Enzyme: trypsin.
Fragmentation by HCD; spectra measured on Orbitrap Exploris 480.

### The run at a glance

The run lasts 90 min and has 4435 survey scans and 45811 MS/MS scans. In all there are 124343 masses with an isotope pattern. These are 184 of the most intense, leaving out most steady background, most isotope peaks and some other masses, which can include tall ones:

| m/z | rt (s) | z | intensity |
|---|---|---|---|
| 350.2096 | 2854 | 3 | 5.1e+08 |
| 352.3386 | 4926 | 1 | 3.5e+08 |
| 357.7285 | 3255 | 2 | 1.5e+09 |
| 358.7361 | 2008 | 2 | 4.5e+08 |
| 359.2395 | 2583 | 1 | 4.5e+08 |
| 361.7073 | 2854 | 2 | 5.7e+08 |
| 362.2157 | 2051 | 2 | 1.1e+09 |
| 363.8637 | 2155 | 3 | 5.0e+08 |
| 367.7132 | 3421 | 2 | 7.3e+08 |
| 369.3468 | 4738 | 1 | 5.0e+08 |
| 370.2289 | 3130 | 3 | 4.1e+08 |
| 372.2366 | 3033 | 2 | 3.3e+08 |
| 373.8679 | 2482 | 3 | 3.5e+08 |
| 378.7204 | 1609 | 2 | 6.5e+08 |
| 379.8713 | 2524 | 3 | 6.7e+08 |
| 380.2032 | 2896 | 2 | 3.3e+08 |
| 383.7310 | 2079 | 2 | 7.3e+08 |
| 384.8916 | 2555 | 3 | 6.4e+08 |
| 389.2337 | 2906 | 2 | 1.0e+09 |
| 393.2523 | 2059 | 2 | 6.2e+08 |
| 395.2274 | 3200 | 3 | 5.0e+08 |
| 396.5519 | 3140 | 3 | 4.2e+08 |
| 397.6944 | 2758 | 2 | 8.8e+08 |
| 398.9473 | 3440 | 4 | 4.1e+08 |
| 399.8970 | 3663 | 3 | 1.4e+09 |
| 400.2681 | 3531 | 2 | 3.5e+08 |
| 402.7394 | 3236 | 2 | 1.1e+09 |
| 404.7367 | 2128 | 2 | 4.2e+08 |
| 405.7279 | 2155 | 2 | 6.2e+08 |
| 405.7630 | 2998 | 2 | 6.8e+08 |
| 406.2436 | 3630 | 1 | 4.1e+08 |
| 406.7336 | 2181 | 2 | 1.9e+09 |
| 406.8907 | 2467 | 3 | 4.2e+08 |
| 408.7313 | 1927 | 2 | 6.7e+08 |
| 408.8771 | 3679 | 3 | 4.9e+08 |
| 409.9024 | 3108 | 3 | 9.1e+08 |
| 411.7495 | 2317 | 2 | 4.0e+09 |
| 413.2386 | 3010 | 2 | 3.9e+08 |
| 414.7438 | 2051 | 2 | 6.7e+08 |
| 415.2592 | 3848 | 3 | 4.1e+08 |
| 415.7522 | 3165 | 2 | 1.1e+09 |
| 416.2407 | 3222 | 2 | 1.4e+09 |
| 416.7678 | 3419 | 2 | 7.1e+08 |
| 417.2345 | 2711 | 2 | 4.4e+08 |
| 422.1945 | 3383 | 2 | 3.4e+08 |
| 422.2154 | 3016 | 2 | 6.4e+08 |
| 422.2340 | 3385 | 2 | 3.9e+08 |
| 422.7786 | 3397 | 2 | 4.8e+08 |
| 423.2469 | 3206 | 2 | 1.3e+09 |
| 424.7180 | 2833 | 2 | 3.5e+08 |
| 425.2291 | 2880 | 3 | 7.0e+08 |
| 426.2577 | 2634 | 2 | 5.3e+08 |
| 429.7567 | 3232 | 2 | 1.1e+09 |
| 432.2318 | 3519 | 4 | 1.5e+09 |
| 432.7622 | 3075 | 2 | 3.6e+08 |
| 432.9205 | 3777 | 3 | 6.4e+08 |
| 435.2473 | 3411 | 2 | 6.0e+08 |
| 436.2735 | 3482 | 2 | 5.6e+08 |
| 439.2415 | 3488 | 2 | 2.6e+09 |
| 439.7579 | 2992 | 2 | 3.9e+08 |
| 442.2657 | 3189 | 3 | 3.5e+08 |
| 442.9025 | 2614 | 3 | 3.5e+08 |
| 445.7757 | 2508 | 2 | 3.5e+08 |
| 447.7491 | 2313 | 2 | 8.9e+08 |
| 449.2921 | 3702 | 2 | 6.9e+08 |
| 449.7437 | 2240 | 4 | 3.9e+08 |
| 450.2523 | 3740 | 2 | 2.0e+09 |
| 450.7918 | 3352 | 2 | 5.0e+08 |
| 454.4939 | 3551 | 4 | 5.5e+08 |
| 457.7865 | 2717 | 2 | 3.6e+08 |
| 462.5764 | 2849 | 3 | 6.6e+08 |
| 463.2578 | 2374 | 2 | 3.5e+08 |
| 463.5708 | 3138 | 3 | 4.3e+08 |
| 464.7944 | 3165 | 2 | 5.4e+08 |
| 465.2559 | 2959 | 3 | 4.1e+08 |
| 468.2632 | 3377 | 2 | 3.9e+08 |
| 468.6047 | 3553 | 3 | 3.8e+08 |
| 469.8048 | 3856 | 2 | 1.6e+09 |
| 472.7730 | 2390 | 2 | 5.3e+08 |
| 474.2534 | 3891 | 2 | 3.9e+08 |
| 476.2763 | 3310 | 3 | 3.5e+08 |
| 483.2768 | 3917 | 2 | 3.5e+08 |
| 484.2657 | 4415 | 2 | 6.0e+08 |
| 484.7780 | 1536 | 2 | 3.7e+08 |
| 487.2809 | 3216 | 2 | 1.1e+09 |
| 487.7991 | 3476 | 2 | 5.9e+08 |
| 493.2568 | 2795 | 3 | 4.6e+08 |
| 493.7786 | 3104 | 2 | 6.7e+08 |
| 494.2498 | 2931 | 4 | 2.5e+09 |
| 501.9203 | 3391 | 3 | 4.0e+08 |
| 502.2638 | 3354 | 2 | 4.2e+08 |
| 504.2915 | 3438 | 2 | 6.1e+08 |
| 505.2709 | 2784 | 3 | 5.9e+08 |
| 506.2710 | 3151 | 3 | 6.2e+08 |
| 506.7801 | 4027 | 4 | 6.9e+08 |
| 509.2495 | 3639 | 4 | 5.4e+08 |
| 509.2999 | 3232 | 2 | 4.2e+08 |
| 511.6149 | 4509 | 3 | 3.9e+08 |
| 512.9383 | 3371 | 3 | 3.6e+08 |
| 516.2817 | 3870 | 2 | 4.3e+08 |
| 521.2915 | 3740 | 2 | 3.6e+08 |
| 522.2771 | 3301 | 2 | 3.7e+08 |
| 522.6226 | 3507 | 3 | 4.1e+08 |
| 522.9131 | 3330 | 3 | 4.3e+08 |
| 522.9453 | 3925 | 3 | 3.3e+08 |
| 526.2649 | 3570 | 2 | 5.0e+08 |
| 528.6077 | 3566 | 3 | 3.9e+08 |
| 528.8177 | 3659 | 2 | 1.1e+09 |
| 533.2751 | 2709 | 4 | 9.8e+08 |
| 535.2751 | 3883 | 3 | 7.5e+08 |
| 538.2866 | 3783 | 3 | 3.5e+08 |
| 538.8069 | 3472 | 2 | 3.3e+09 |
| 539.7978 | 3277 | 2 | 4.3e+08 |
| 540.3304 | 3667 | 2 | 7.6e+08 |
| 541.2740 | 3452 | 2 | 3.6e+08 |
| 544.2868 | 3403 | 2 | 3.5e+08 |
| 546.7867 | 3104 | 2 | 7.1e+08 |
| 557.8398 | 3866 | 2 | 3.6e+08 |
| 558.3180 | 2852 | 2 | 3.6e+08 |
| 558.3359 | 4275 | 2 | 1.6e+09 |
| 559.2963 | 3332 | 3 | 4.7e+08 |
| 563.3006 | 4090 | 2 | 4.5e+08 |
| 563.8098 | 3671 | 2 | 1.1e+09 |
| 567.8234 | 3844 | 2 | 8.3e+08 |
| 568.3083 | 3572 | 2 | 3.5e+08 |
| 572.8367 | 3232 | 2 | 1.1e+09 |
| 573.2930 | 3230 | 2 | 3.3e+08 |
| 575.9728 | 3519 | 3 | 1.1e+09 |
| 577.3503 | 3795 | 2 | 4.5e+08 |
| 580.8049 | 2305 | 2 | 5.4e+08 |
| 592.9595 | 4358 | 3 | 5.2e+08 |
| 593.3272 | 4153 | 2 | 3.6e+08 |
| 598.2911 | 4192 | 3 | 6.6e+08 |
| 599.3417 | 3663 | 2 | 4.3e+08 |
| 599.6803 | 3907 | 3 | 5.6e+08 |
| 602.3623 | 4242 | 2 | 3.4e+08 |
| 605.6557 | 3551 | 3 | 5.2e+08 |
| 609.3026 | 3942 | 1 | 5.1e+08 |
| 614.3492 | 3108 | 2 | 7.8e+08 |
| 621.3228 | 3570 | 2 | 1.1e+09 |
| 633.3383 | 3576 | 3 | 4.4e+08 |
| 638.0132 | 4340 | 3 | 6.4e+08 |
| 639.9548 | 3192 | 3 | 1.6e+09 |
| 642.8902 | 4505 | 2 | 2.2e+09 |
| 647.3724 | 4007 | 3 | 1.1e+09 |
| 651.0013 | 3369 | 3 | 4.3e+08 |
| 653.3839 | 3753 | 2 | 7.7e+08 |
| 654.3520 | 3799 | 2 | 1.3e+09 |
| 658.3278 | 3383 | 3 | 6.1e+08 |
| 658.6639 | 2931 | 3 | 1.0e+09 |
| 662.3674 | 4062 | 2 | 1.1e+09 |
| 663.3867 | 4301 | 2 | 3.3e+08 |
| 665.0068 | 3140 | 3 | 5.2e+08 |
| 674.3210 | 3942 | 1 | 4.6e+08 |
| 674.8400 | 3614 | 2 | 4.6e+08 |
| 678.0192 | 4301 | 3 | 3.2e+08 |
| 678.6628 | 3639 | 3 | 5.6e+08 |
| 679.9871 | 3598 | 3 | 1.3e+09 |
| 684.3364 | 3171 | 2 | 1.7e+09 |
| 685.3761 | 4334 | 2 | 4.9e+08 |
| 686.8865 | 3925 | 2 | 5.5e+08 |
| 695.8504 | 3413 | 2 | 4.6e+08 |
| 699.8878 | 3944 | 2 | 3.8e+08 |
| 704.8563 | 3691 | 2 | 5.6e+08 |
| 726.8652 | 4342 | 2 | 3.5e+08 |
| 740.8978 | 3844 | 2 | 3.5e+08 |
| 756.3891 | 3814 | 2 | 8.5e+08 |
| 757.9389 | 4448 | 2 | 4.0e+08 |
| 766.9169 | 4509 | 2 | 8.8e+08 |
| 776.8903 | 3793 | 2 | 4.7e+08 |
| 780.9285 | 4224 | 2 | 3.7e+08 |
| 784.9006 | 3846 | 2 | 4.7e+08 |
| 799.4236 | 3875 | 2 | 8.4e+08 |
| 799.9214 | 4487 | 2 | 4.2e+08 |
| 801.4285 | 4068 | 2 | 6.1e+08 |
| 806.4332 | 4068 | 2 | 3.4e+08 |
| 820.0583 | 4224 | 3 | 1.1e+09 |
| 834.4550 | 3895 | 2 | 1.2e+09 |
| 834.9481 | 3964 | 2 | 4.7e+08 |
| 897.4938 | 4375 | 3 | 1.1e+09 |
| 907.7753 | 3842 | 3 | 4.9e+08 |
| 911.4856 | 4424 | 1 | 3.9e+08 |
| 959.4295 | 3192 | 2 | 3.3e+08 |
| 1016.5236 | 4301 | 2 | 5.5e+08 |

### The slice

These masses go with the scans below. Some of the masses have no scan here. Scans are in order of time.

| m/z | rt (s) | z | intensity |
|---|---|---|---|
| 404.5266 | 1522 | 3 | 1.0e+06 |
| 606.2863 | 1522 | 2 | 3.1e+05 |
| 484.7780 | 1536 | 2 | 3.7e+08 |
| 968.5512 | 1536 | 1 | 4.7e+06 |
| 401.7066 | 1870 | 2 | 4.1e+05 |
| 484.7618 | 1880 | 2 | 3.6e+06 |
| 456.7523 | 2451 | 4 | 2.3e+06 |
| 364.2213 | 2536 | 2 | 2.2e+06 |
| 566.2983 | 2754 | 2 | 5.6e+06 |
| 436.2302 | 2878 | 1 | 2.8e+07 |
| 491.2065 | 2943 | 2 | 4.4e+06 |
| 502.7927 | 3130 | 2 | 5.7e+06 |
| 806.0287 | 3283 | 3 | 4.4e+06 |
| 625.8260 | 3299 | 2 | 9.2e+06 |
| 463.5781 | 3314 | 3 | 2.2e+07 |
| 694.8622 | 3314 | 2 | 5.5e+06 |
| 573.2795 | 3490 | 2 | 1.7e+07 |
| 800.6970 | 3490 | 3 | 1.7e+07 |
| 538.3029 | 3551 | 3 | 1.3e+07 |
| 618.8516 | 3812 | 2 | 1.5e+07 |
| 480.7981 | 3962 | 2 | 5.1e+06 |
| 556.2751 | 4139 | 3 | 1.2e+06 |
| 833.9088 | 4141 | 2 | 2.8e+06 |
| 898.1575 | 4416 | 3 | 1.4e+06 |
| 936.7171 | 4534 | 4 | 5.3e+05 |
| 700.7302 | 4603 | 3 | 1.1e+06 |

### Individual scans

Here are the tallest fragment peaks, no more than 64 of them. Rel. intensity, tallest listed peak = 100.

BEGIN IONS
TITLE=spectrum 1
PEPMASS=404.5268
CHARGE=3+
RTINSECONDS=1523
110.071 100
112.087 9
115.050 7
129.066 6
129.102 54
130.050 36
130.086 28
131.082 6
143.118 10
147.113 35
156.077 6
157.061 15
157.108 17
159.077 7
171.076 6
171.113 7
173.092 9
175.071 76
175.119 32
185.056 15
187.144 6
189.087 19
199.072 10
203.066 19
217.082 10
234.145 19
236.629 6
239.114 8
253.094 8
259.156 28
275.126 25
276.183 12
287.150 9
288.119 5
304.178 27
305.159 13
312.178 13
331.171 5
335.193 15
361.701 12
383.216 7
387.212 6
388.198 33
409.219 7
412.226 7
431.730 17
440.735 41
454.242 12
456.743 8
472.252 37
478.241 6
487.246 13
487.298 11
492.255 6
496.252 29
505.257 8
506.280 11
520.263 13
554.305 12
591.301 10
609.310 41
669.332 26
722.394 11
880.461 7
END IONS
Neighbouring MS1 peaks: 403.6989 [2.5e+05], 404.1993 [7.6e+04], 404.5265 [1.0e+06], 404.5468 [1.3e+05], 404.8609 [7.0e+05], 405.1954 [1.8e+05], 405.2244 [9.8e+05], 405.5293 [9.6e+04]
Fragment annotation:
y1+ +K 147.113
y2+ +S 234.145
y3+ +T 335.193
y4+ +H 472.252
y4++ 236.629
y5+ +H 609.310
y5++ 305.159
y6+ +I 722.394
y6++ 361.701
y7++ +T 412.226
y8+ +G 880.461
y8++ 440.735
y9++ +E 505.257
b2+ +DS 203.066
y1-H2O+ 129.102
y1-NH3+ 130.086
y4-H2O+ 454.242
y5-H2O+ 591.301
y8-H2O++ 431.730
y9-H2O++ 496.252
b2-H2O+ 185.056
a2+ 175.071
internal GT-CO 131.082
internal GT 159.077
internal TS-H2O 171.076
internal TS 189.087
internal SE-H2O 199.072
internal SE 217.082
internal HT 239.114
internal HH 275.126
internal EGT 288.119
internal GTIH 409.219
imm H 110.071
Candidate peptides:
1) DSEGTIHHTSK (very high, 99%)

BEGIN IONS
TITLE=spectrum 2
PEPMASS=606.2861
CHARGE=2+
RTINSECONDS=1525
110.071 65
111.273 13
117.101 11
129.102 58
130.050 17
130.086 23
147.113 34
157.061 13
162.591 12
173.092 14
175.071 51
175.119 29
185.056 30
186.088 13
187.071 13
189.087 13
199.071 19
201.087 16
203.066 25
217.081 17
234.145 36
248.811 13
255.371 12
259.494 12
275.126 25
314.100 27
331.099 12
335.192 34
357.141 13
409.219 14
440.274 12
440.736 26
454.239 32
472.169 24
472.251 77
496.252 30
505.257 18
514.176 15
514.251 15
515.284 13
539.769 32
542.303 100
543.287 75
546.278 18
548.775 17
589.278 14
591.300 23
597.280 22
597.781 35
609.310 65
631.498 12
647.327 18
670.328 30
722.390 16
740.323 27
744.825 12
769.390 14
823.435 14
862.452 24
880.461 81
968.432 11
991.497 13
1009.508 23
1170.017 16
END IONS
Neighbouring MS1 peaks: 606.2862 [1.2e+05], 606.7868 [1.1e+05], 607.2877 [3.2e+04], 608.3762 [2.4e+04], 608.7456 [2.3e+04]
The same neutral mass as scan 1, in a different charge state and at about the same time. Recurring here: that scan's y2+, y3+, y4+, y5+, y6+, y8+, y8++ and y9++.
Fragment annotation:
y1+ +K 147.113
y2+ +S 234.145
y3+ +T 335.192
y4+ +H 472.251
y5+ +H 609.310
y6+ +I 722.390
y7+ +T 823.435
y8+ +G 880.461
y8++ 440.736
y9+ +E 1009.508
y9++ 505.257
y10++ +S 548.775
b2+ +DS 203.066
b7+ 740.323
y1-H2O+ 129.102
y1-NH3+ 130.086
y4-H2O+ 454.239
y5-H2O+ 591.300
y8-H2O+ 862.452
y9-H2O+ 991.497
y9-H2O++ 496.252
y10-H2O++ 539.769
b2-H2O+ 185.056
b3-H2O+ 314.100
b5-H2O+ 472.169
a2+ 175.071
prec-H2O++ 597.280
internal EG 187.071
internal TS 189.087
internal SE-H2O 199.071
internal SE 217.081
internal HH 275.126
internal GTIH 409.219
imm H 110.071
Candidate peptides:
1) DSEGTIHHTSK (very high, 99%)

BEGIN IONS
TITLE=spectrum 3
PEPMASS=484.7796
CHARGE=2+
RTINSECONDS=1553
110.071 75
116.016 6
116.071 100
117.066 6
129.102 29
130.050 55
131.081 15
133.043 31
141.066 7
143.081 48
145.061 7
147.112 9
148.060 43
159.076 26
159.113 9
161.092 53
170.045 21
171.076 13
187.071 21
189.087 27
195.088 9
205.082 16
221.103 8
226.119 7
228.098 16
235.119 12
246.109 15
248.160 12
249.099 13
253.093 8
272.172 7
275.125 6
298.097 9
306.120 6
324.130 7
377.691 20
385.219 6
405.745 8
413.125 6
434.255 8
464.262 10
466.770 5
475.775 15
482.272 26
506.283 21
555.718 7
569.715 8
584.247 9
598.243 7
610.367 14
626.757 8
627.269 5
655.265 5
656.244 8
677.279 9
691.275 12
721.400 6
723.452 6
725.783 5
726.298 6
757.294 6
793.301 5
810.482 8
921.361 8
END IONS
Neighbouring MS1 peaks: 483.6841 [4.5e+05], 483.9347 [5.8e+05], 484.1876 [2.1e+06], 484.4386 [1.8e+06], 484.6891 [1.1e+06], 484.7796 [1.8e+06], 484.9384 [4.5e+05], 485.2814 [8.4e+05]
Fragment annotation:
y1+ +K 147.112
y2+ +T 248.160
y3+ +H 385.219
y4+ +P 482.272
y5+ +K 610.367
y6+ +I 723.452
y7+ +S 810.482
y7++ 405.745
y8++ +G 434.255
b2+ +TG 159.076
b3+ +S 246.109
b7+ 721.400
y1-H2O+ 129.102
y4-H2O+ 464.262
b2-H2O+ 141.066
b3-H2O+ 228.098
a2+ 131.081
prec-H2O++ 475.775
imm H 110.071
Candidate peptides:
1) TGSIKPHTK (very high, 99%)

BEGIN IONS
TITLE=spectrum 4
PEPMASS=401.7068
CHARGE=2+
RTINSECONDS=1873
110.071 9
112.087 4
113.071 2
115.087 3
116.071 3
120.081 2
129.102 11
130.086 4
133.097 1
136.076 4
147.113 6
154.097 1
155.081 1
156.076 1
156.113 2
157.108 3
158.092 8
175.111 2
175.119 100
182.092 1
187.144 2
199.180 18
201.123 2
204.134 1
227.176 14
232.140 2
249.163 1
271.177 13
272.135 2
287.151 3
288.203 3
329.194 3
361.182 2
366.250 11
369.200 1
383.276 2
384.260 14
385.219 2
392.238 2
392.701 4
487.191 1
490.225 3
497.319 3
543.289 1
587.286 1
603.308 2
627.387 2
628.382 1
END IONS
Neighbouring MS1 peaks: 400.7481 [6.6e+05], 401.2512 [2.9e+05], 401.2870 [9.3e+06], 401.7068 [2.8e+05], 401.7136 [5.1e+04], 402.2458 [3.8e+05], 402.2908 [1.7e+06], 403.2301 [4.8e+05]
Fragment annotation:
y1+ +R 175.119
y2+ +G 232.140
y3+ +E 361.182
y4+ +E 490.225
y5+ +L 603.308
y1-H2O+ 157.108
y1-NH3+ 158.092
b2-H2O+ 182.092
prec-H2O++ 392.701
imm R-NH3 112.087
Candidate peptides:
1) QALEEGR (high, 95%)

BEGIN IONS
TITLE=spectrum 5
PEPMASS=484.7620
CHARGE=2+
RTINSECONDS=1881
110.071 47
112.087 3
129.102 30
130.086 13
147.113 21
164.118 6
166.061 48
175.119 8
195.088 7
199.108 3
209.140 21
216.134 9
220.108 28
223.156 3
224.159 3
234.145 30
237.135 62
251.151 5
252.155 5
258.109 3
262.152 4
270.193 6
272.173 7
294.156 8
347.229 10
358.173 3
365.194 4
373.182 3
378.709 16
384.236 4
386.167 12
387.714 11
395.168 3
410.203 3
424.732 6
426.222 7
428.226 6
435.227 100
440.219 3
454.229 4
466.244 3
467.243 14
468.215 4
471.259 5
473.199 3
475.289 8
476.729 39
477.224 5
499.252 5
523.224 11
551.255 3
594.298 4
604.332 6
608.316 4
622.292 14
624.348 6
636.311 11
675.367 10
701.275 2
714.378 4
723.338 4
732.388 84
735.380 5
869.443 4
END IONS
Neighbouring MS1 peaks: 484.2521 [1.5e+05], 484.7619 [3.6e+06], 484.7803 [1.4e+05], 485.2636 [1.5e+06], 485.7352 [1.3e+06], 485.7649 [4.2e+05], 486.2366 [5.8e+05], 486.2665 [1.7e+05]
Fragment annotation:
y1+ +K 147.113
y2+ +S 234.145
y3+ +L 347.229
y5+ +GA 475.289
y6+ +E 604.332
y7+ +A 675.367
y8+ +G 732.388
y9+ +H 869.443
y9++ 435.227
b2+ +VH 237.135
b3+ +G 294.156
b4+ +A 365.194
b6+ +EG 551.255
b7+ +A 622.292
b8+ +L 735.380
y1-H2O+ 129.102
y1-NH3+ 130.086
y2-H2O+ 216.134
y8-H2O+ 714.378
y9-H2O++ 426.222
a2+ 209.140
a7+ 594.298
internal HG 195.088
internal GAE 258.109
internal HGAE 395.168
imm H 110.071
Candidate peptides:
1) VHGAEGALSK (very high, 99%)

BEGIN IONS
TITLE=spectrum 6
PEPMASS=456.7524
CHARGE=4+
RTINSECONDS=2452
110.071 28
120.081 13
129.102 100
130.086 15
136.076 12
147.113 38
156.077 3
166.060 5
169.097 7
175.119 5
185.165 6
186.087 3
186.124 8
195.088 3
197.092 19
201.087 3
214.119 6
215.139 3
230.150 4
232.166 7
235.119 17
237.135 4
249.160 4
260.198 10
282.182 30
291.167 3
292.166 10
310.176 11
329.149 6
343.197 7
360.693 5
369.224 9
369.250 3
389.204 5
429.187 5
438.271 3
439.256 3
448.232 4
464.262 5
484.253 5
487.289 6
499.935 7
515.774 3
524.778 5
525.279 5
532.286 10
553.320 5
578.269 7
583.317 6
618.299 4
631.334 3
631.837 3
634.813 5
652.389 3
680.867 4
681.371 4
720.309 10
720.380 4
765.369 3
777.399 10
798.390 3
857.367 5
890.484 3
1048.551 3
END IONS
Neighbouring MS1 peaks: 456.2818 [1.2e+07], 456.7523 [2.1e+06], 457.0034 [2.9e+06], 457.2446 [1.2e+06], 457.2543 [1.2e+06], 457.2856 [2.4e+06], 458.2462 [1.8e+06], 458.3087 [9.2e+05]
Fragment annotation: none made
Candidate peptides: no confident match

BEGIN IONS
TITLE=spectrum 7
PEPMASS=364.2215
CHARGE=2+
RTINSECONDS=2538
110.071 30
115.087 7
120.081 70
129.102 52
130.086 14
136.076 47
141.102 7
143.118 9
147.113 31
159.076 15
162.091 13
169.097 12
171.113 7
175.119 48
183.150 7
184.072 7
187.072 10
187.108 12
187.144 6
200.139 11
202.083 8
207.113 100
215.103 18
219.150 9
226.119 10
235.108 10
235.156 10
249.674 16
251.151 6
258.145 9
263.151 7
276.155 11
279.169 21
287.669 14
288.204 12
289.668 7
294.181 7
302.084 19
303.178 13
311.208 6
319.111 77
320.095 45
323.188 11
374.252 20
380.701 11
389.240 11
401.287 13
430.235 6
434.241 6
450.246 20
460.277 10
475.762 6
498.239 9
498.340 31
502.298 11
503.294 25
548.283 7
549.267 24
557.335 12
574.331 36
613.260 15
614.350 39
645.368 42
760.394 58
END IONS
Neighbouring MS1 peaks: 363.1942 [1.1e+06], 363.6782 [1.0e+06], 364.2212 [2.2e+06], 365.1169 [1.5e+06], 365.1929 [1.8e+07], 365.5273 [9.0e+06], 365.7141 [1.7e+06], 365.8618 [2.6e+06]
Fragment annotation:
y1+ +K 147.113
y2+ +E 276.155
y3+ +I 389.240
y4+ +A 460.277
y5+ +P 557.335
y5++ 279.169
y6+ +G 614.350
b2+ +IG 171.113
y1-H2O+ 129.102
y1-NH3+ 130.086
y2-H2O+ 258.145
a2+ 143.118
Candidate peptides:
1) IGPAIEK (moderate, 75%)
2) LGPAIEK (very low, 15%)
Mass alone cannot separate the I and L versions.
Likely co-fragmented peptide: SFVDAAEAKR/3 at m/z 365.19, with y1+ 175.119, b2+ 235.108, y3+ 374.252, y4+ 503.294, y5+ 574.331, y6+ 645.368, y7+ 760.394

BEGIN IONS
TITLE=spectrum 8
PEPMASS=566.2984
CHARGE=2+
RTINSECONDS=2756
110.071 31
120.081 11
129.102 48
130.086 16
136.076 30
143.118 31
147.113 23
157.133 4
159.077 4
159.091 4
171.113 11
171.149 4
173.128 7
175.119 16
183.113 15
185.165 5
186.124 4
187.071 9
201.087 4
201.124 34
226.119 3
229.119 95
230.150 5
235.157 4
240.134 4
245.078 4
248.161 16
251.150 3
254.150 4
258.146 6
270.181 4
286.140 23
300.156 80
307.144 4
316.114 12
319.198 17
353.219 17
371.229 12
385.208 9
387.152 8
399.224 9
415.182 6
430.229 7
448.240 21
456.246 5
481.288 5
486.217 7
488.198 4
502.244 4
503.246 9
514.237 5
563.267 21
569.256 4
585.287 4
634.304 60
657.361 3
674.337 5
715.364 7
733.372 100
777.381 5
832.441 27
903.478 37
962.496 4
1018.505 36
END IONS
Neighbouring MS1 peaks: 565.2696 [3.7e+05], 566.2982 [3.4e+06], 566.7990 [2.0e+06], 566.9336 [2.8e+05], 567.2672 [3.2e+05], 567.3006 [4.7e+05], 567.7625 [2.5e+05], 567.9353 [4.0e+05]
Fragment annotation:
y1+ +K 147.113
y2+ +T 248.161
y3+ +A 319.198
y4+ +E 448.240
y5+ +D 563.267
y6+ +A 634.304
y7+ +V 733.372
y8+ +V 832.441
y9+ +A 903.478
y10+ +D 1018.505
b2+ +ID 229.119
b3+ +A 300.156
b4+ +V 399.224
y1-H2O+ 129.102
y1-NH3+ 130.086
y2-H2O+ 230.150
y4-H2O+ 430.229
y7-H2O+ 715.364
a2+ 201.124
a4+ 371.229
internal AV-CO 143.118
internal DA-CO 159.077
internal AV 171.113
internal DA 187.071
internal EA 201.087
internal DE 245.078
internal AVV 270.181
internal DAV 286.140
internal ADE 316.114
internal DAVV 385.208
internal ADEA 387.152
internal VADE 415.182
Candidate peptides:
1) IDAVVADEATK (very high, 99%)

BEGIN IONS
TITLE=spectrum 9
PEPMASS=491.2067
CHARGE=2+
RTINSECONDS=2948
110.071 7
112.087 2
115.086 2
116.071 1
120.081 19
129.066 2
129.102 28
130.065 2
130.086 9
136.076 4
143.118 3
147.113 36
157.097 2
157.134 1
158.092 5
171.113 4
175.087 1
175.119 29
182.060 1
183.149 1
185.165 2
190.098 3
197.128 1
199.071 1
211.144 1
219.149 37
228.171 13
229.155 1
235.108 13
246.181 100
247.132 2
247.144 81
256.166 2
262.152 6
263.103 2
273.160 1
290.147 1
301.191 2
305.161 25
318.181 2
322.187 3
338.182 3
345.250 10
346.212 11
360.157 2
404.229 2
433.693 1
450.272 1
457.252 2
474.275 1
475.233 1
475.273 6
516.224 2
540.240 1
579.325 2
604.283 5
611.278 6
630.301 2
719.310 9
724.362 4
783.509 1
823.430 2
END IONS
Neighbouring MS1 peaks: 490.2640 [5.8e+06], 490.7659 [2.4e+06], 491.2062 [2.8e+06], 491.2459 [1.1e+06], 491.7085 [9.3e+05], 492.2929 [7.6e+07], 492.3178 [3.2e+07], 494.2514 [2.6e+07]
Fragment annotation:
y1+ +R 175.119
y2+ +Y 338.182
y4+ +EH 604.283
y5+ +D 719.310
y5++ 360.157
y6++ +F 433.693
b2+ +DF 263.103
y1-NH3+ 158.092
a2+ 235.108
imm H 110.071
imm R-NH3 112.087
imm F 120.081
imm Y 136.076
Candidate peptides:
1) DFDEHYR (high, 85%)

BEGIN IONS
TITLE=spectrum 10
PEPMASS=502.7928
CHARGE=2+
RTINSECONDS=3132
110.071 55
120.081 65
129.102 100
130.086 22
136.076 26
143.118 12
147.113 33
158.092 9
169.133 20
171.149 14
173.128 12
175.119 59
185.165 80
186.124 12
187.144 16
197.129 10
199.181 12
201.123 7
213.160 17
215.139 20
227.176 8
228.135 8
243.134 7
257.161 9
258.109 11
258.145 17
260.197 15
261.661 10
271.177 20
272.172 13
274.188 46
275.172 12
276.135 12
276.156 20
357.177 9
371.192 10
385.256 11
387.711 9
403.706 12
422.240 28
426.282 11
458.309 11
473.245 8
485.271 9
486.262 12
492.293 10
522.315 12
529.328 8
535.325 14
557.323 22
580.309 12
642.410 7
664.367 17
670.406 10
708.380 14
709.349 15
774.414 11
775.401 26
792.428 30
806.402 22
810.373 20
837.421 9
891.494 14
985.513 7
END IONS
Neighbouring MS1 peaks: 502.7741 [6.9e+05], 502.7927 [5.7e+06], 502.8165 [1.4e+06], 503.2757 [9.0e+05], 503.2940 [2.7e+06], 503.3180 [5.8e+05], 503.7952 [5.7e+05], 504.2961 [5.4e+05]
Fragment annotation:
y1+ +K 147.113
y2+ +Q 275.172
y3+ +F 422.240
y4+ +I 535.325
y5+ +E 664.367
y6+ +Q 792.428
y7+ +V 891.494
b2+ +IV 213.160
y1-H2O+ 129.102
y1-NH3+ 130.086
y2-H2O+ 257.161
y2-NH3+ 258.145
y6-H2O+ 774.414
y6-NH3+ 775.401
y6-H2O++ 387.711
a2+ 185.165
internal VQE 357.177
internal QEI 371.192
imm F 120.081
Candidate peptides:
1) IVQEIFQK (moderate, 65%)
2) LVQEIFQK (very low, 30%)
Mass alone cannot separate the I and L versions.

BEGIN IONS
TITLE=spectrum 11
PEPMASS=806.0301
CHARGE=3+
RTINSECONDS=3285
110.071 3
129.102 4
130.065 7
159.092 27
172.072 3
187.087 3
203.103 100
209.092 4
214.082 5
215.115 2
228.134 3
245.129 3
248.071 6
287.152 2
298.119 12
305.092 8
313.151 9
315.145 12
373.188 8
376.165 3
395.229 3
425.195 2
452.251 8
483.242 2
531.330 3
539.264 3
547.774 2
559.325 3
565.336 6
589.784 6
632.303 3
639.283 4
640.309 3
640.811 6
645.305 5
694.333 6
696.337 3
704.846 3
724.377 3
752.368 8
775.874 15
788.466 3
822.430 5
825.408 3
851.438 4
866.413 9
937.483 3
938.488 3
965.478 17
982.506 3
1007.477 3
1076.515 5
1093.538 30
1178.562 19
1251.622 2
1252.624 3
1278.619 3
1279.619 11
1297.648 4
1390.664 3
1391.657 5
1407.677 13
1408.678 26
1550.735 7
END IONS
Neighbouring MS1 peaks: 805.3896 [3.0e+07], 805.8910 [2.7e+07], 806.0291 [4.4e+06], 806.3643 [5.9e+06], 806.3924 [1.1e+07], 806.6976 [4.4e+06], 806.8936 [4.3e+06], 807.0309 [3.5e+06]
Fragment annotation:
y5+ 694.333
y6+ +K 822.430
y10+ 1178.562
y10++ 589.784
y13+ +PFQ 1550.735
y13++ 775.874
y14++ +V 825.408
b2+ +SC[Carbamidomethyl] 248.071
b3+ +G 305.092
y11-NH3++ 645.305
Candidate peptides:
1) SC[Carbamidomethyl]GVDTM[Oxidation]VPFQPSGDKPVYC[Carbamidomethyl]R (high, 90%)

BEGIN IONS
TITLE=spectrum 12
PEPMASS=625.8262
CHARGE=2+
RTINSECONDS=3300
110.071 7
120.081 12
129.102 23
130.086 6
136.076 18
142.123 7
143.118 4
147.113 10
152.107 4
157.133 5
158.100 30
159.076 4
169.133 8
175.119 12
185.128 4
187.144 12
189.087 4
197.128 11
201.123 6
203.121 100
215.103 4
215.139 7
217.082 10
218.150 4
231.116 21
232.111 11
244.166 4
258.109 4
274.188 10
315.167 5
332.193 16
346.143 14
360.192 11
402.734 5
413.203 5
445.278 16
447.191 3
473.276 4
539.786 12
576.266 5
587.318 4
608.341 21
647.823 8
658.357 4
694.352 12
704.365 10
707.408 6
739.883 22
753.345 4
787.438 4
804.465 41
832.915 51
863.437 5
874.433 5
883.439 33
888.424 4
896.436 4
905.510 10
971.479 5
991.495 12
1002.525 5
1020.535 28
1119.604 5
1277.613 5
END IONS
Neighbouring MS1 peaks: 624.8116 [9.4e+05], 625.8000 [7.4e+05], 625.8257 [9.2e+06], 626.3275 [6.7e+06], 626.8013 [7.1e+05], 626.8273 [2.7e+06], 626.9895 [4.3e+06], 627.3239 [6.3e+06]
Fragment annotation:
y1+ +K 147.113
y2+ +A 218.150
y3+ +N 332.193
y4+ +L 445.278
y5+ +Y 608.341
y6+ +V 707.408
y7+ +P 804.465
y7++ 402.734
y8+ +T 905.510
y9+ +D 1020.535
y10+ +V 1119.604
b2+ +MV 231.116
b3+ +D 346.143
b4+ +T 447.191
y1-H2O+ 129.102
y1-NH3+ 130.086
y2-NH3+ 201.123
y3-NH3+ 315.167
y7-NH3+ 787.438
y9-H2O+ 1002.525
a2+ 203.121
internal PV-CO 169.133
internal DT-CO 189.087
internal PV 197.128
internal VD 215.103
internal DT 217.082
internal PVY 360.192
internal VDTP 413.203
internal PVYL 473.276
internal PVYLN 587.318
internal PVYLNA 658.357
imm Y 136.076
Candidate peptides:
1) MVDTPVYLNAK (very high, 99%)

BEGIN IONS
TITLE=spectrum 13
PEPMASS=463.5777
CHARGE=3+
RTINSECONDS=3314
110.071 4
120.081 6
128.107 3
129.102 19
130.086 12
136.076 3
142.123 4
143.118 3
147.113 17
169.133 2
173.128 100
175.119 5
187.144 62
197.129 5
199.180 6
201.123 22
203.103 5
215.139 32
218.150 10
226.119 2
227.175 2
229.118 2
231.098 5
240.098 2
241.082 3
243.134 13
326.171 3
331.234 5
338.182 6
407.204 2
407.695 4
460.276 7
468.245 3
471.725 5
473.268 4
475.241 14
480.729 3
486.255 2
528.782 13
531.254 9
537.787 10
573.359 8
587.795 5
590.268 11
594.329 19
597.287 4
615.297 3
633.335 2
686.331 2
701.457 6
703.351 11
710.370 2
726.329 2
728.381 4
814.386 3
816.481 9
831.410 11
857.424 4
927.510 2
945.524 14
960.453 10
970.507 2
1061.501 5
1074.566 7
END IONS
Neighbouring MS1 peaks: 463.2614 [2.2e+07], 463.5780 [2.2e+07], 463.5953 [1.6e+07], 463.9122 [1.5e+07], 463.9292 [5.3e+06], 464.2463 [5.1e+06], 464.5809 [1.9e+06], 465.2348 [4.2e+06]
Fragment annotation:
y1+ +R 175.119
y2+ +Y 338.182
y3+ +H 475.241
y4+ +D 590.268
y5+ +L 703.351
y6+ +Q 831.410
y7+ +E 960.453
y7++ 480.729
y8+ +T 1061.501
y8++ 531.254
y9++ +L 587.795
b2+ +TL 215.139
y5-NH3+ 686.331
y6-NH3+ 814.386
y6-H2O++ 407.204
y6-NH3++ 407.695
y7-H2O++ 471.725
b2-H2O+ 197.129
a2+ 187.144
imm H 110.071
imm Y 136.076
Candidate peptides:
1) TLLTEQLDHYR (very high, 99%)
Likely co-fragmented peptide: SLLEEDKIELAK/3 at m/z 463.26, with y1+ 147.113, b2+ 201.123, y2+ 218.150, y3+ 331.234, y4+ 460.276, y5+ 573.359, y6+ 701.457, y7+ 816.481, y8+ 945.524, y9+ 1074.566

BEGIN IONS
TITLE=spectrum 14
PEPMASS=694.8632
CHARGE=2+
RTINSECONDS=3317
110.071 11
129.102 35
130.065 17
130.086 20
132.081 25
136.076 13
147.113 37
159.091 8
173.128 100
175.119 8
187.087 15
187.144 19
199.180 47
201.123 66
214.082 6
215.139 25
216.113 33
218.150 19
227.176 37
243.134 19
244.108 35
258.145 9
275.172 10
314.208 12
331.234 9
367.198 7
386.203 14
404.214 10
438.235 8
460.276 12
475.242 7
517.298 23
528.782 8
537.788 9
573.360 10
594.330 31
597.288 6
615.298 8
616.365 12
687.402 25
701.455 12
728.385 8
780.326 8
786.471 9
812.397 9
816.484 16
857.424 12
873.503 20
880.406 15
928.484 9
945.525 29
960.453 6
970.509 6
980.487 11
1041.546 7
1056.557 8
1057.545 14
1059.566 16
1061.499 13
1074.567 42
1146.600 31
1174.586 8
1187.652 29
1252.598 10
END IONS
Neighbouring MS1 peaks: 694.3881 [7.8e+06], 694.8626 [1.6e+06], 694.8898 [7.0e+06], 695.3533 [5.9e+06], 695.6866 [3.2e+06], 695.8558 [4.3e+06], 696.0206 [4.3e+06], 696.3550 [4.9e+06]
The same neutral mass as scan 13, at another charge and at about the same time. The peaks in common include scan 13's b2+, y1+, y3+, y7+ and y8+.
Fragment annotation:
y1+ +R 175.119
y3+ +HY 475.242
y7+ 960.453
y8+ +T 1061.499
y9+ +L 1174.586
b2+ +TL 215.139
a2+ 187.144
imm H 110.071
imm Y 136.076
Candidate peptides:
1) TLLTEQLDHYR (high, 90%)
Likely co-fragmented peptide: SLLEEDKIELAK/2 at m/z 694.39, with y1+ 147.113, b2+ 201.123, y2+ 218.150, b3+ 314.208, y3+ 331.234, y4+ 460.276, y5+ 573.360, y6+ 701.455, y7+ 816.484, y8+ 945.525, b9+ 1057.545, y9+ 1074.567, y10+ 1187.652

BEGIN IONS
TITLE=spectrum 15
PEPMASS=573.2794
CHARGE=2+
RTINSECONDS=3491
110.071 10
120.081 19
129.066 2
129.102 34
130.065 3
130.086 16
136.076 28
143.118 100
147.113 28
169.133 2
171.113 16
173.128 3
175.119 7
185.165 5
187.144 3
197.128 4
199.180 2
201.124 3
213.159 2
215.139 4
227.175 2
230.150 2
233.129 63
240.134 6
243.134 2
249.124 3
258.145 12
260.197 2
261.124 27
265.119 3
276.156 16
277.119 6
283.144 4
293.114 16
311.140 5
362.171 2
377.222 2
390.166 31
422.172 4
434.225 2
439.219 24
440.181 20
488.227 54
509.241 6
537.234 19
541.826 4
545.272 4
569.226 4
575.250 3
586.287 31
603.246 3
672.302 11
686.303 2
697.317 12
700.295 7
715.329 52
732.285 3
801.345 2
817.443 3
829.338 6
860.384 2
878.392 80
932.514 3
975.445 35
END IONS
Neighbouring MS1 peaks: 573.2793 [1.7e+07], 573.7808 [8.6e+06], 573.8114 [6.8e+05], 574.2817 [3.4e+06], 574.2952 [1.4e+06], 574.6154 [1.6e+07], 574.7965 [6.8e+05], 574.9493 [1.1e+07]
Fragment annotation:
y1+ +K 147.113
y2+ +E 276.156
y3+ +Y 439.219
y4+ +F 586.287
y5+ +E 715.329
y6+ +Y 878.392
y7+ +P 975.445
y7++ 488.227
b2+ +GL 171.113
y1-H2O+ 129.102
y1-NH3+ 130.086
y2-H2O+ 258.145
y5-H2O+ 697.317
y6-H2O+ 860.384
a2+ 143.118
internal PY-CO 233.129
internal EF-CO 249.124
internal PY 261.124
internal YE-CO 265.119
internal EF 277.119
internal FY-CO 283.144
internal YE 293.114
internal FY 311.140
internal PYE 390.166
internal YEF-H2O 422.172
internal YEF 440.181
internal PYEF 537.234
internal EFYE 569.226
internal YEFY 603.246
internal PYEFY 700.295
internal PYEFYE 829.338
imm F 120.081
imm Y 136.076
Candidate peptides:
1) GLPYEFYEK (very high, 99%)

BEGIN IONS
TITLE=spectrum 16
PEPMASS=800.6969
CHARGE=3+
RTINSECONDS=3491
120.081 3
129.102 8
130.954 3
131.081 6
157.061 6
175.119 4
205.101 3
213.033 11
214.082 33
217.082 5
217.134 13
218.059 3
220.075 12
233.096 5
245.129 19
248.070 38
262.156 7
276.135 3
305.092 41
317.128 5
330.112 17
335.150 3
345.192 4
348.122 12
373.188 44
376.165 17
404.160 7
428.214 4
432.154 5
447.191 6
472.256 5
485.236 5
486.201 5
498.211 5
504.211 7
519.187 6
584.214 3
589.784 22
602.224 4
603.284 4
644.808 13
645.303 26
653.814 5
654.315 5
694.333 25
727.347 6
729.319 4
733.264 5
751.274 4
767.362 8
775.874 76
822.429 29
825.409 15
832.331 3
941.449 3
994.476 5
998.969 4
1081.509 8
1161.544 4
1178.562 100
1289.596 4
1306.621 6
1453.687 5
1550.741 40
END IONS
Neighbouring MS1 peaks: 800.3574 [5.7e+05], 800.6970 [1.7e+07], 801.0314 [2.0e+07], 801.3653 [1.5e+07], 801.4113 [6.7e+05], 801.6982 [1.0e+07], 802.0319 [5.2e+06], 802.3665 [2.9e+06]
Compared with scan 11, the neutral mass is about 16.00 Da lighter. Recurring here: scan 11's b3+, y5+, y6+, y10+, y10++, y13+, y13++ and y14++.
Fragment annotation:
y1+ +R 175.119
y2+ +C[Carbamidomethyl] 335.150
y3+ +Y 498.211
y5+ +PV 694.333
y6+ +K 822.429
y8+ +GD 994.476
y9+ +S 1081.509
y10+ +P 1178.562
y10++ 589.784
y11+ +Q 1306.621
y11++ 653.814
y12+ +F 1453.687
y12++ 727.347
y13+ +P 1550.741
y13++ 775.874
y14++ +V 825.409
y16++ +TM 941.449
y17++ +D 998.969
b2+ +SC[Carbamidomethyl] 248.070
b3+ +G 305.092
b4+ +V 404.160
b5+ +D 519.187
b7+ +TM 751.274
y10-NH3+ 1161.544
y11-NH3+ 1289.596
y11-H2O++ 644.808
y11-NH3++ 645.303
y13-NH3++ 767.362
b6-H2O+ 602.224
b7-H2O+ 733.264
b8-H2O+ 832.331
a2+ 220.075
a4+ 376.165
internal TM-CO 205.101
internal DT 217.082
internal PF-CO 217.134
internal C[Carbamidomethyl]G 218.059
internal TM 233.096
internal PF 245.129
internal FQ 276.135
internal C[Carbamidomethyl]GV 317.128
internal DTM-H2O 330.112
internal DTM 348.122
internal PFQ 373.188
internal C[Carbamidomethyl]GVD 432.154
internal VDTM 447.191
internal VPFQ 472.256
internal PSGDK 485.236
imm F 120.081
y11++ isotope 654.315
Candidate peptides:
1) SC[Carbamidomethyl]GVDTMVPFQPSGDKPVYC[Carbamidomethyl]R (very high, 99%)

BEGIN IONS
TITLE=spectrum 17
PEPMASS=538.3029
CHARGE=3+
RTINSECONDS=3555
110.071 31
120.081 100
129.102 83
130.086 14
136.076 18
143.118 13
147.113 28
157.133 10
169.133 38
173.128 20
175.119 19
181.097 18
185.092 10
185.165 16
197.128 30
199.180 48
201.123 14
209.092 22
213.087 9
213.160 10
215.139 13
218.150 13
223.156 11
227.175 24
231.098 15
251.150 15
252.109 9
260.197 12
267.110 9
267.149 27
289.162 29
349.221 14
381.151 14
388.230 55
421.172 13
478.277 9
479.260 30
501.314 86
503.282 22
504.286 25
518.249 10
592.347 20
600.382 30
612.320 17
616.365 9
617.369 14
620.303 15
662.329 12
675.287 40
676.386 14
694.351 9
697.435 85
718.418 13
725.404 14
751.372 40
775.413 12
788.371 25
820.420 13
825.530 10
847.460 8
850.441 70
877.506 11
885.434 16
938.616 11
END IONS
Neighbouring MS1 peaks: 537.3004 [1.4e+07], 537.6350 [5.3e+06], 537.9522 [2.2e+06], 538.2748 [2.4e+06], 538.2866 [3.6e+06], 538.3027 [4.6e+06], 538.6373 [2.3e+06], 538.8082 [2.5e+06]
Fragment annotation:
y1+ +R 175.119
y3+ +GG 289.162
y4+ +V 388.230
y5+ +I 501.314
y6+ +V 600.382
y7+ +P 697.435
y7++ 349.221
y8+ +K 825.530
y9+ +I 938.616
b5+ 675.287
b6+ +I 788.371
a2+ 267.149
internal NHE 381.151
imm H 110.071
imm F 120.081
Candidate peptides:
1) FFNHEIKPVIVGGR (very high, 99%)

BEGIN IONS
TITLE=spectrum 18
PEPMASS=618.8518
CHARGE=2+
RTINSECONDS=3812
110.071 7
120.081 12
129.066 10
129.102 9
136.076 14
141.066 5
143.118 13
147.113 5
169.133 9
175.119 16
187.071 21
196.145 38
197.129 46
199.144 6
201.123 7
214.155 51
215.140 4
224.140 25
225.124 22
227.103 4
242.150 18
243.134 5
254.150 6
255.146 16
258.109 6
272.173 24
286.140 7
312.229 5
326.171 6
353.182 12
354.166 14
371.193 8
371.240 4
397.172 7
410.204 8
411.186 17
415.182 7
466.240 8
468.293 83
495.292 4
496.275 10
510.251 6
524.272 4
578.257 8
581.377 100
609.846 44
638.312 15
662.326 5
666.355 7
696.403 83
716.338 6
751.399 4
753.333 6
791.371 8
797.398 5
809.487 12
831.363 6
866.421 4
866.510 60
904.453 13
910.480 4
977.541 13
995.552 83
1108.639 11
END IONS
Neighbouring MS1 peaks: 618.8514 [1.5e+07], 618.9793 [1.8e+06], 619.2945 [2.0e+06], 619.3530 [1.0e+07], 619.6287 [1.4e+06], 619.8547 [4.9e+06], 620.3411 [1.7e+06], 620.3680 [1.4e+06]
Fragment annotation:
y1+ +R 175.119
y2+ +P 272.173
y3+ +V 371.240
y4+ +P 468.293
y5+ +L 581.377
y6+ +D 696.403
y7+ +I 809.487
y8+ +G 866.510
y9+ +E 995.552
y10+ +L 1108.639
b2+ +QL 242.150
b3+ +E 371.193
y2-NH3+ 255.146
y9-H2O+ 977.541
b2-H2O+ 224.140
b2-NH3+ 225.124
b3-H2O+ 353.182
b3-NH3+ 354.166
b4-H2O+ 410.204
b4-NH3+ 411.186
b5-NH3+ 524.272
b6-H2O+ 638.312
b7-H2O+ 751.399
a2+ 214.155
prec-H2O++ 609.846
internal PV-CO 169.133
internal EG 187.071
internal PV 197.129
internal LE-CO 215.140
internal LE 243.134
internal GID 286.140
internal DLP 326.171
internal EGID 415.182
Candidate peptides:
1) QLEGIDLPVPR (very high, 99%)

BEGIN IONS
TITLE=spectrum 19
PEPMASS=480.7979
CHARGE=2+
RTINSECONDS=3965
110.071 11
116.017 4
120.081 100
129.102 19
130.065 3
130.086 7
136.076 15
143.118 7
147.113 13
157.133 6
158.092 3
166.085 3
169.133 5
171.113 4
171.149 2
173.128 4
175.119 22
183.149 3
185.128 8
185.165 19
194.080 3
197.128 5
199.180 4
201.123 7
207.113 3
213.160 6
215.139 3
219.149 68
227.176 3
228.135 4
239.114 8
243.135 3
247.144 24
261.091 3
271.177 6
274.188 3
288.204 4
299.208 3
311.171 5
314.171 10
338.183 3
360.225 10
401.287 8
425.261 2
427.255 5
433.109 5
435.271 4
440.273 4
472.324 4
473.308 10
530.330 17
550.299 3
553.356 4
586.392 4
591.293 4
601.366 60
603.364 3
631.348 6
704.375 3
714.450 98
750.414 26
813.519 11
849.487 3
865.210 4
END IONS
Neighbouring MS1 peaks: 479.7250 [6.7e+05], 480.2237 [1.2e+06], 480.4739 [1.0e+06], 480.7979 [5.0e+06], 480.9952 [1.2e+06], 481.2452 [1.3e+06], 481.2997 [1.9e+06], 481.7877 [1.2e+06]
Fragment annotation:
y1+ +R 175.119
y2+ +I 288.204
y3+ +I 401.287
y4+ +E 530.330
y5+ +A 601.366
y6+ +I 714.450
y7+ +V 813.519
b2+ +FV 247.144
b3+ +I 360.225
y1-NH3+ 158.092
y2-NH3+ 271.177
a2+ 219.149
internal IA-CO 157.133
internal IA 185.128
internal II-CO 199.180
internal EI-CO 215.139
internal II 227.176
internal EI 243.135
internal IAE 314.171
internal IAEI 427.255
imm F 120.081
Candidate peptides:
1) FVIAEIIR (very high, 99%)
Likely co-fragmented peptide: LVSLDFIR/2 at m/z 481.79, with b2+ 213.160, y3+ 435.271, y4+ 550.299, y6+ 750.414, y7+ 849.487

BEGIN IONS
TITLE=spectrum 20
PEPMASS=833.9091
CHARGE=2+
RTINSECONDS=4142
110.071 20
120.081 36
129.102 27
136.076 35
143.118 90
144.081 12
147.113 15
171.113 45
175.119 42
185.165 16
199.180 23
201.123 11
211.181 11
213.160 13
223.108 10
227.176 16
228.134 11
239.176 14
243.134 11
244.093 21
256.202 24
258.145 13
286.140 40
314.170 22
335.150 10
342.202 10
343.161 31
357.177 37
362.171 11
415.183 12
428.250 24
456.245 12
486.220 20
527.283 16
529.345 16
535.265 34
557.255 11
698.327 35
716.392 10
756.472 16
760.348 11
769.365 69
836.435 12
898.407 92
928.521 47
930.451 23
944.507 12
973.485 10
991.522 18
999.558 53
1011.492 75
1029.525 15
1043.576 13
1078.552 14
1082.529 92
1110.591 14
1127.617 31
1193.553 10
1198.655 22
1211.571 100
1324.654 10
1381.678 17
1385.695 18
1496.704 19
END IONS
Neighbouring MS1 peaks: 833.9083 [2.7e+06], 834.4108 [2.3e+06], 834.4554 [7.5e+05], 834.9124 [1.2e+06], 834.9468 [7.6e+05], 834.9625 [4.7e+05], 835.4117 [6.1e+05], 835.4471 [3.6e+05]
Fragment annotation:
y1+ +R 175.119
y2+ +C[Carbamidomethyl] 335.150
y4+ +SL 535.265
y5+ +Y 698.327
y6+ +A 769.365
y7+ +E 898.407
y8+ +L 1011.492
y9+ +A 1082.529
y10+ +E 1211.571
y11+ +L 1324.654
y12+ +G 1381.678
y13+ +D 1496.704
b2+ +AV 171.113
b3+ +D 286.140
b4+ +G 343.161
b5+ +L 456.245
y10-H2O+ 1193.553
a2+ 143.118
a3+ 258.145
a5+ 428.250
internal SL 201.123
internal LE 243.134
internal LEA 314.170
internal DGLE 415.183
imm Y 136.076
Candidate peptides:
1) AVDGLEALEAYSLC[Carbamidomethyl]R (very high, 99%)

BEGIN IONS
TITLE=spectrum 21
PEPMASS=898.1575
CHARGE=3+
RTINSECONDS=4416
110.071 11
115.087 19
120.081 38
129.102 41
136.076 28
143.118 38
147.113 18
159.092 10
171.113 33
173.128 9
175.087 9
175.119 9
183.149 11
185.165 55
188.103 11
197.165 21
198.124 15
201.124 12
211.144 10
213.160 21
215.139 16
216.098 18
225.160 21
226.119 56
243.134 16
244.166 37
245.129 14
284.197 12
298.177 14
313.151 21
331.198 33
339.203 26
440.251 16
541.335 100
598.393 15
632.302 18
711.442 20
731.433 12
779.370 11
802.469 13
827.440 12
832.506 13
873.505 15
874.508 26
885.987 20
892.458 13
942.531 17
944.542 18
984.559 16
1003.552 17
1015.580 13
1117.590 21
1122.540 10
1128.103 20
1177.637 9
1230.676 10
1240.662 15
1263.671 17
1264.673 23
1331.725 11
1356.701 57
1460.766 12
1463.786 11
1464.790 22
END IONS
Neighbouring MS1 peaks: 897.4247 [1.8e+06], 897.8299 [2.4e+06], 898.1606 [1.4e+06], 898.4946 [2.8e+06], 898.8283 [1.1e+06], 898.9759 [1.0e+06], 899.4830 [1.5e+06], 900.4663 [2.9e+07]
Fragment annotation:
y1+ +K 147.113
y2+ +P 244.166
y3+ +S 331.198
y5+ +PI 541.335
y7+ +GI 711.442
y8+ +Y 874.508
y9+ +E 1003.552
y10+ +N 1117.590
y11+ +L 1230.676
y12+ +T 1331.725
y13+ +E 1460.766
y20++ 1128.103
y22++ +PQ 1240.662
y22+++ 827.440
b2+ +VL 213.160
y1-H2O+ 129.102
b23-H2O++ 1264.673
a2+ 185.165
internal PIS 298.177
internal PQS 313.151
internal LPQ 339.203
internal PQSYGV 632.302
imm F 120.081
imm Y 136.076
Candidate peptides:
1) VLPQSYGVFIKETLNEYGIPISPK (very high, 99%)
Likely co-fragmented peptide: AVIEGSPFITLVTVSADGTPHPIIAGK/3 at m/z 897.50, with b2+ 171.113, b3+ 284.197, y6+ 598.393, y8+ 832.506, y13+ 1263.671, y15+ 1463.786

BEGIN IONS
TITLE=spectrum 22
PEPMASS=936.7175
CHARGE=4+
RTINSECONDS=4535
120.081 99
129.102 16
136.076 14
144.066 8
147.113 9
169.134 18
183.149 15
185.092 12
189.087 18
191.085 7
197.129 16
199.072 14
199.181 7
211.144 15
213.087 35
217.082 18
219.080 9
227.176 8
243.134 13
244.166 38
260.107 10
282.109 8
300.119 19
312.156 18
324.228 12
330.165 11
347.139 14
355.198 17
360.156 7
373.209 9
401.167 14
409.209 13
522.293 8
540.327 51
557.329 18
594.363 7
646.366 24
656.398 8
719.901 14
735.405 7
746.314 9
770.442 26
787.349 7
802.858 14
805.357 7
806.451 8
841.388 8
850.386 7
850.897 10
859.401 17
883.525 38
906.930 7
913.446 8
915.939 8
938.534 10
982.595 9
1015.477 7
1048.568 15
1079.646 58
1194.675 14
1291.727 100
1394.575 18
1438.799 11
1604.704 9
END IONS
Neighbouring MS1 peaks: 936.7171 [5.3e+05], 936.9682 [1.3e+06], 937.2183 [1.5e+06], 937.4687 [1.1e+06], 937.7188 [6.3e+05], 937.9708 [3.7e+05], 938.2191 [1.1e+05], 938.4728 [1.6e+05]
Fragment annotation:
y1+ +K 147.113
y2+ +P 244.166
y3+ +E 373.209
y5+ +AI 557.329
y6+ +V 656.398
y7+ +N 770.442
y8+ +I 883.525
y9+ +V 982.595
y10+ +P 1079.646
y10++ 540.327
y11+ +D 1194.675
y12+ +P 1291.727
y12++ 646.366
y13+ +F 1438.799
y13++ 719.901
b2+ +DT 217.082
b8+ 805.357
b13+ 1394.575
b14++ +P 746.314
b15+ +I 1604.704
b15++ 802.858
b16++ +I 859.401
b17++ +L 915.939
y1-H2O+ 129.102
y3-H2O+ 355.198
b2-H2O+ 199.072
b3-H2O+ 300.119
b4-H2O+ 401.167
b8-H2O+ 787.349
b17-H2O++ 906.930
a2+ 189.087
internal PV-CO 169.134
internal PI-CO 183.149
internal PD-CO 185.092
internal SM-CO 191.085
internal PV 197.129
internal II-CO 199.181
internal PI 211.144
internal PD 213.087
internal SM 219.080
internal II 227.176
internal LE 243.134
internal MQ 260.107
internal DPV 312.156
internal PII 324.228
internal DTL 330.165
internal SMQ 347.139
internal FPD 360.156
internal PDPV 409.209
internal PDPVI 522.293
internal PVINVA 594.363
imm F 120.081
Candidate peptides:
1) DTTTGDTLC[Carbamidomethyl]DDKAPIILESMQFPDPVINVAIEPK (very high, 99%)

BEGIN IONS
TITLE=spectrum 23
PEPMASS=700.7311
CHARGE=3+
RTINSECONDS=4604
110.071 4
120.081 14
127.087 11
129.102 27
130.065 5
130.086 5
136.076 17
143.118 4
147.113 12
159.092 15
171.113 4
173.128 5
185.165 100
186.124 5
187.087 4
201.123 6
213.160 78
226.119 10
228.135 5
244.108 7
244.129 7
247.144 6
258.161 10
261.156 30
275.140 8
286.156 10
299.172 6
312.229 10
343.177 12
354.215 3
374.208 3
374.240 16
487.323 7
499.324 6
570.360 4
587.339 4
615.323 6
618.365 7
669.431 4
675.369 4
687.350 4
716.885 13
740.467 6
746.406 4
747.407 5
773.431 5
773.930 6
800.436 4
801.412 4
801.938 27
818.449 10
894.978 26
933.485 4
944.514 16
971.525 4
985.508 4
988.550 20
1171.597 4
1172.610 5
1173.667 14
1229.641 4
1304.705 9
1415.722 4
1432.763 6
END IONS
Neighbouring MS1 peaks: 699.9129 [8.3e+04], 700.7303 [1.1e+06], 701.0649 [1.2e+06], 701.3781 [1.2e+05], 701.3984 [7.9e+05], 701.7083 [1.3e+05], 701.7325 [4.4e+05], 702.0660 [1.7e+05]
Fragment annotation:
y1+ +K 147.113
y2+ +N 261.156
y3+ +L 374.240
y4+ +L 487.323
y5+ +M 618.365
y6+ +E 747.407
y6++ 374.208
y7+ +A 818.449
y9+ +GI 988.550
y11+ +GK 1173.667
y11++ 587.339
y12+ +M 1304.705
y14+ +GA 1432.763
y14++ 716.885
y15++ +L 773.431
y16++ +G 801.938
y17++ +W 894.978
y18++ +V 944.514
b2+ +VI 213.160
b3+ +V 312.229
y1-H2O+ 129.102
y1-NH3+ 130.086
y2-NH3+ 244.129
y7-H2O+ 800.436
y7-NH3+ 801.412
y9-NH3+ 971.525
a2+ 185.165
internal GL-CO 143.118
internal GL 171.113
internal GK 186.124
internal LN 228.135
internal WG 244.108
internal VW-CO 258.161
internal VW 286.156
internal GLGA 299.172
internal VWG 343.177
imm W 159.092
y15++ isotope 773.930
Candidate peptides:
1) VIVWGLGAMGKGIAEMLLNK (very high, 99%)

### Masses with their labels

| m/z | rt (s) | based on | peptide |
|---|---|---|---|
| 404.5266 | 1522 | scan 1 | DSEGTIHHTSK |
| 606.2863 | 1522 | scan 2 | DSEGTIHHTSK |
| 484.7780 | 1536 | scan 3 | TGSIKPHTK |
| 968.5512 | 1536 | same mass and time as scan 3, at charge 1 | TGSIKPHTK |
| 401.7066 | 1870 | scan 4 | QALEEGR |
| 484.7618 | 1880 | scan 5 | VHGAEGALSK |
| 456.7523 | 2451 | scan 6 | unassigned |
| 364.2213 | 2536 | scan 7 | IGPAIEK (I or L uncertain) |
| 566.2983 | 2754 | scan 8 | IDAVVADEATK |
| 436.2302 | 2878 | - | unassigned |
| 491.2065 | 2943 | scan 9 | DFDEHYR |
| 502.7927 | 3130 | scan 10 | IVQEIFQK (I or L uncertain) |
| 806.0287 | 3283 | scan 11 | SC[Carbamidomethyl]GVDTM[Oxidation]VPFQPSGDKPVYC[Carbamidomethyl]R |
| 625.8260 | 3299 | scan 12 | MVDTPVYLNAK |
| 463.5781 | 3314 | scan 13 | TLLTEQLDHYR |
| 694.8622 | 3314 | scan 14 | TLLTEQLDHYR |
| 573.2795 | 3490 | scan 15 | GLPYEFYEK |
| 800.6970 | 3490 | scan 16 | SC[Carbamidomethyl]GVDTMVPFQPSGDKPVYC[Carbamidomethyl]R |
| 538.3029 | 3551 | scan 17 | FFNHEIKPVIVGGR |
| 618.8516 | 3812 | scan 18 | QLEGIDLPVPR |
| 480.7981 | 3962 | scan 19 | FVIAEIIR |
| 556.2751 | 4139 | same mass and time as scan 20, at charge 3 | AVDGLEALEAYSLC[Carbamidomethyl]R |
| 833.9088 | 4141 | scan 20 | AVDGLEALEAYSLC[Carbamidomethyl]R |
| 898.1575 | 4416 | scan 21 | VLPQSYGVFIKETLNEYGIPISPK |
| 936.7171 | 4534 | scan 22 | DTTTGDTLC[Carbamidomethyl]DDKAPIILESMQFPDPVINVAIEPK |
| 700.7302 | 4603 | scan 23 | VIVWGLGAMGKGIAEMLLNK |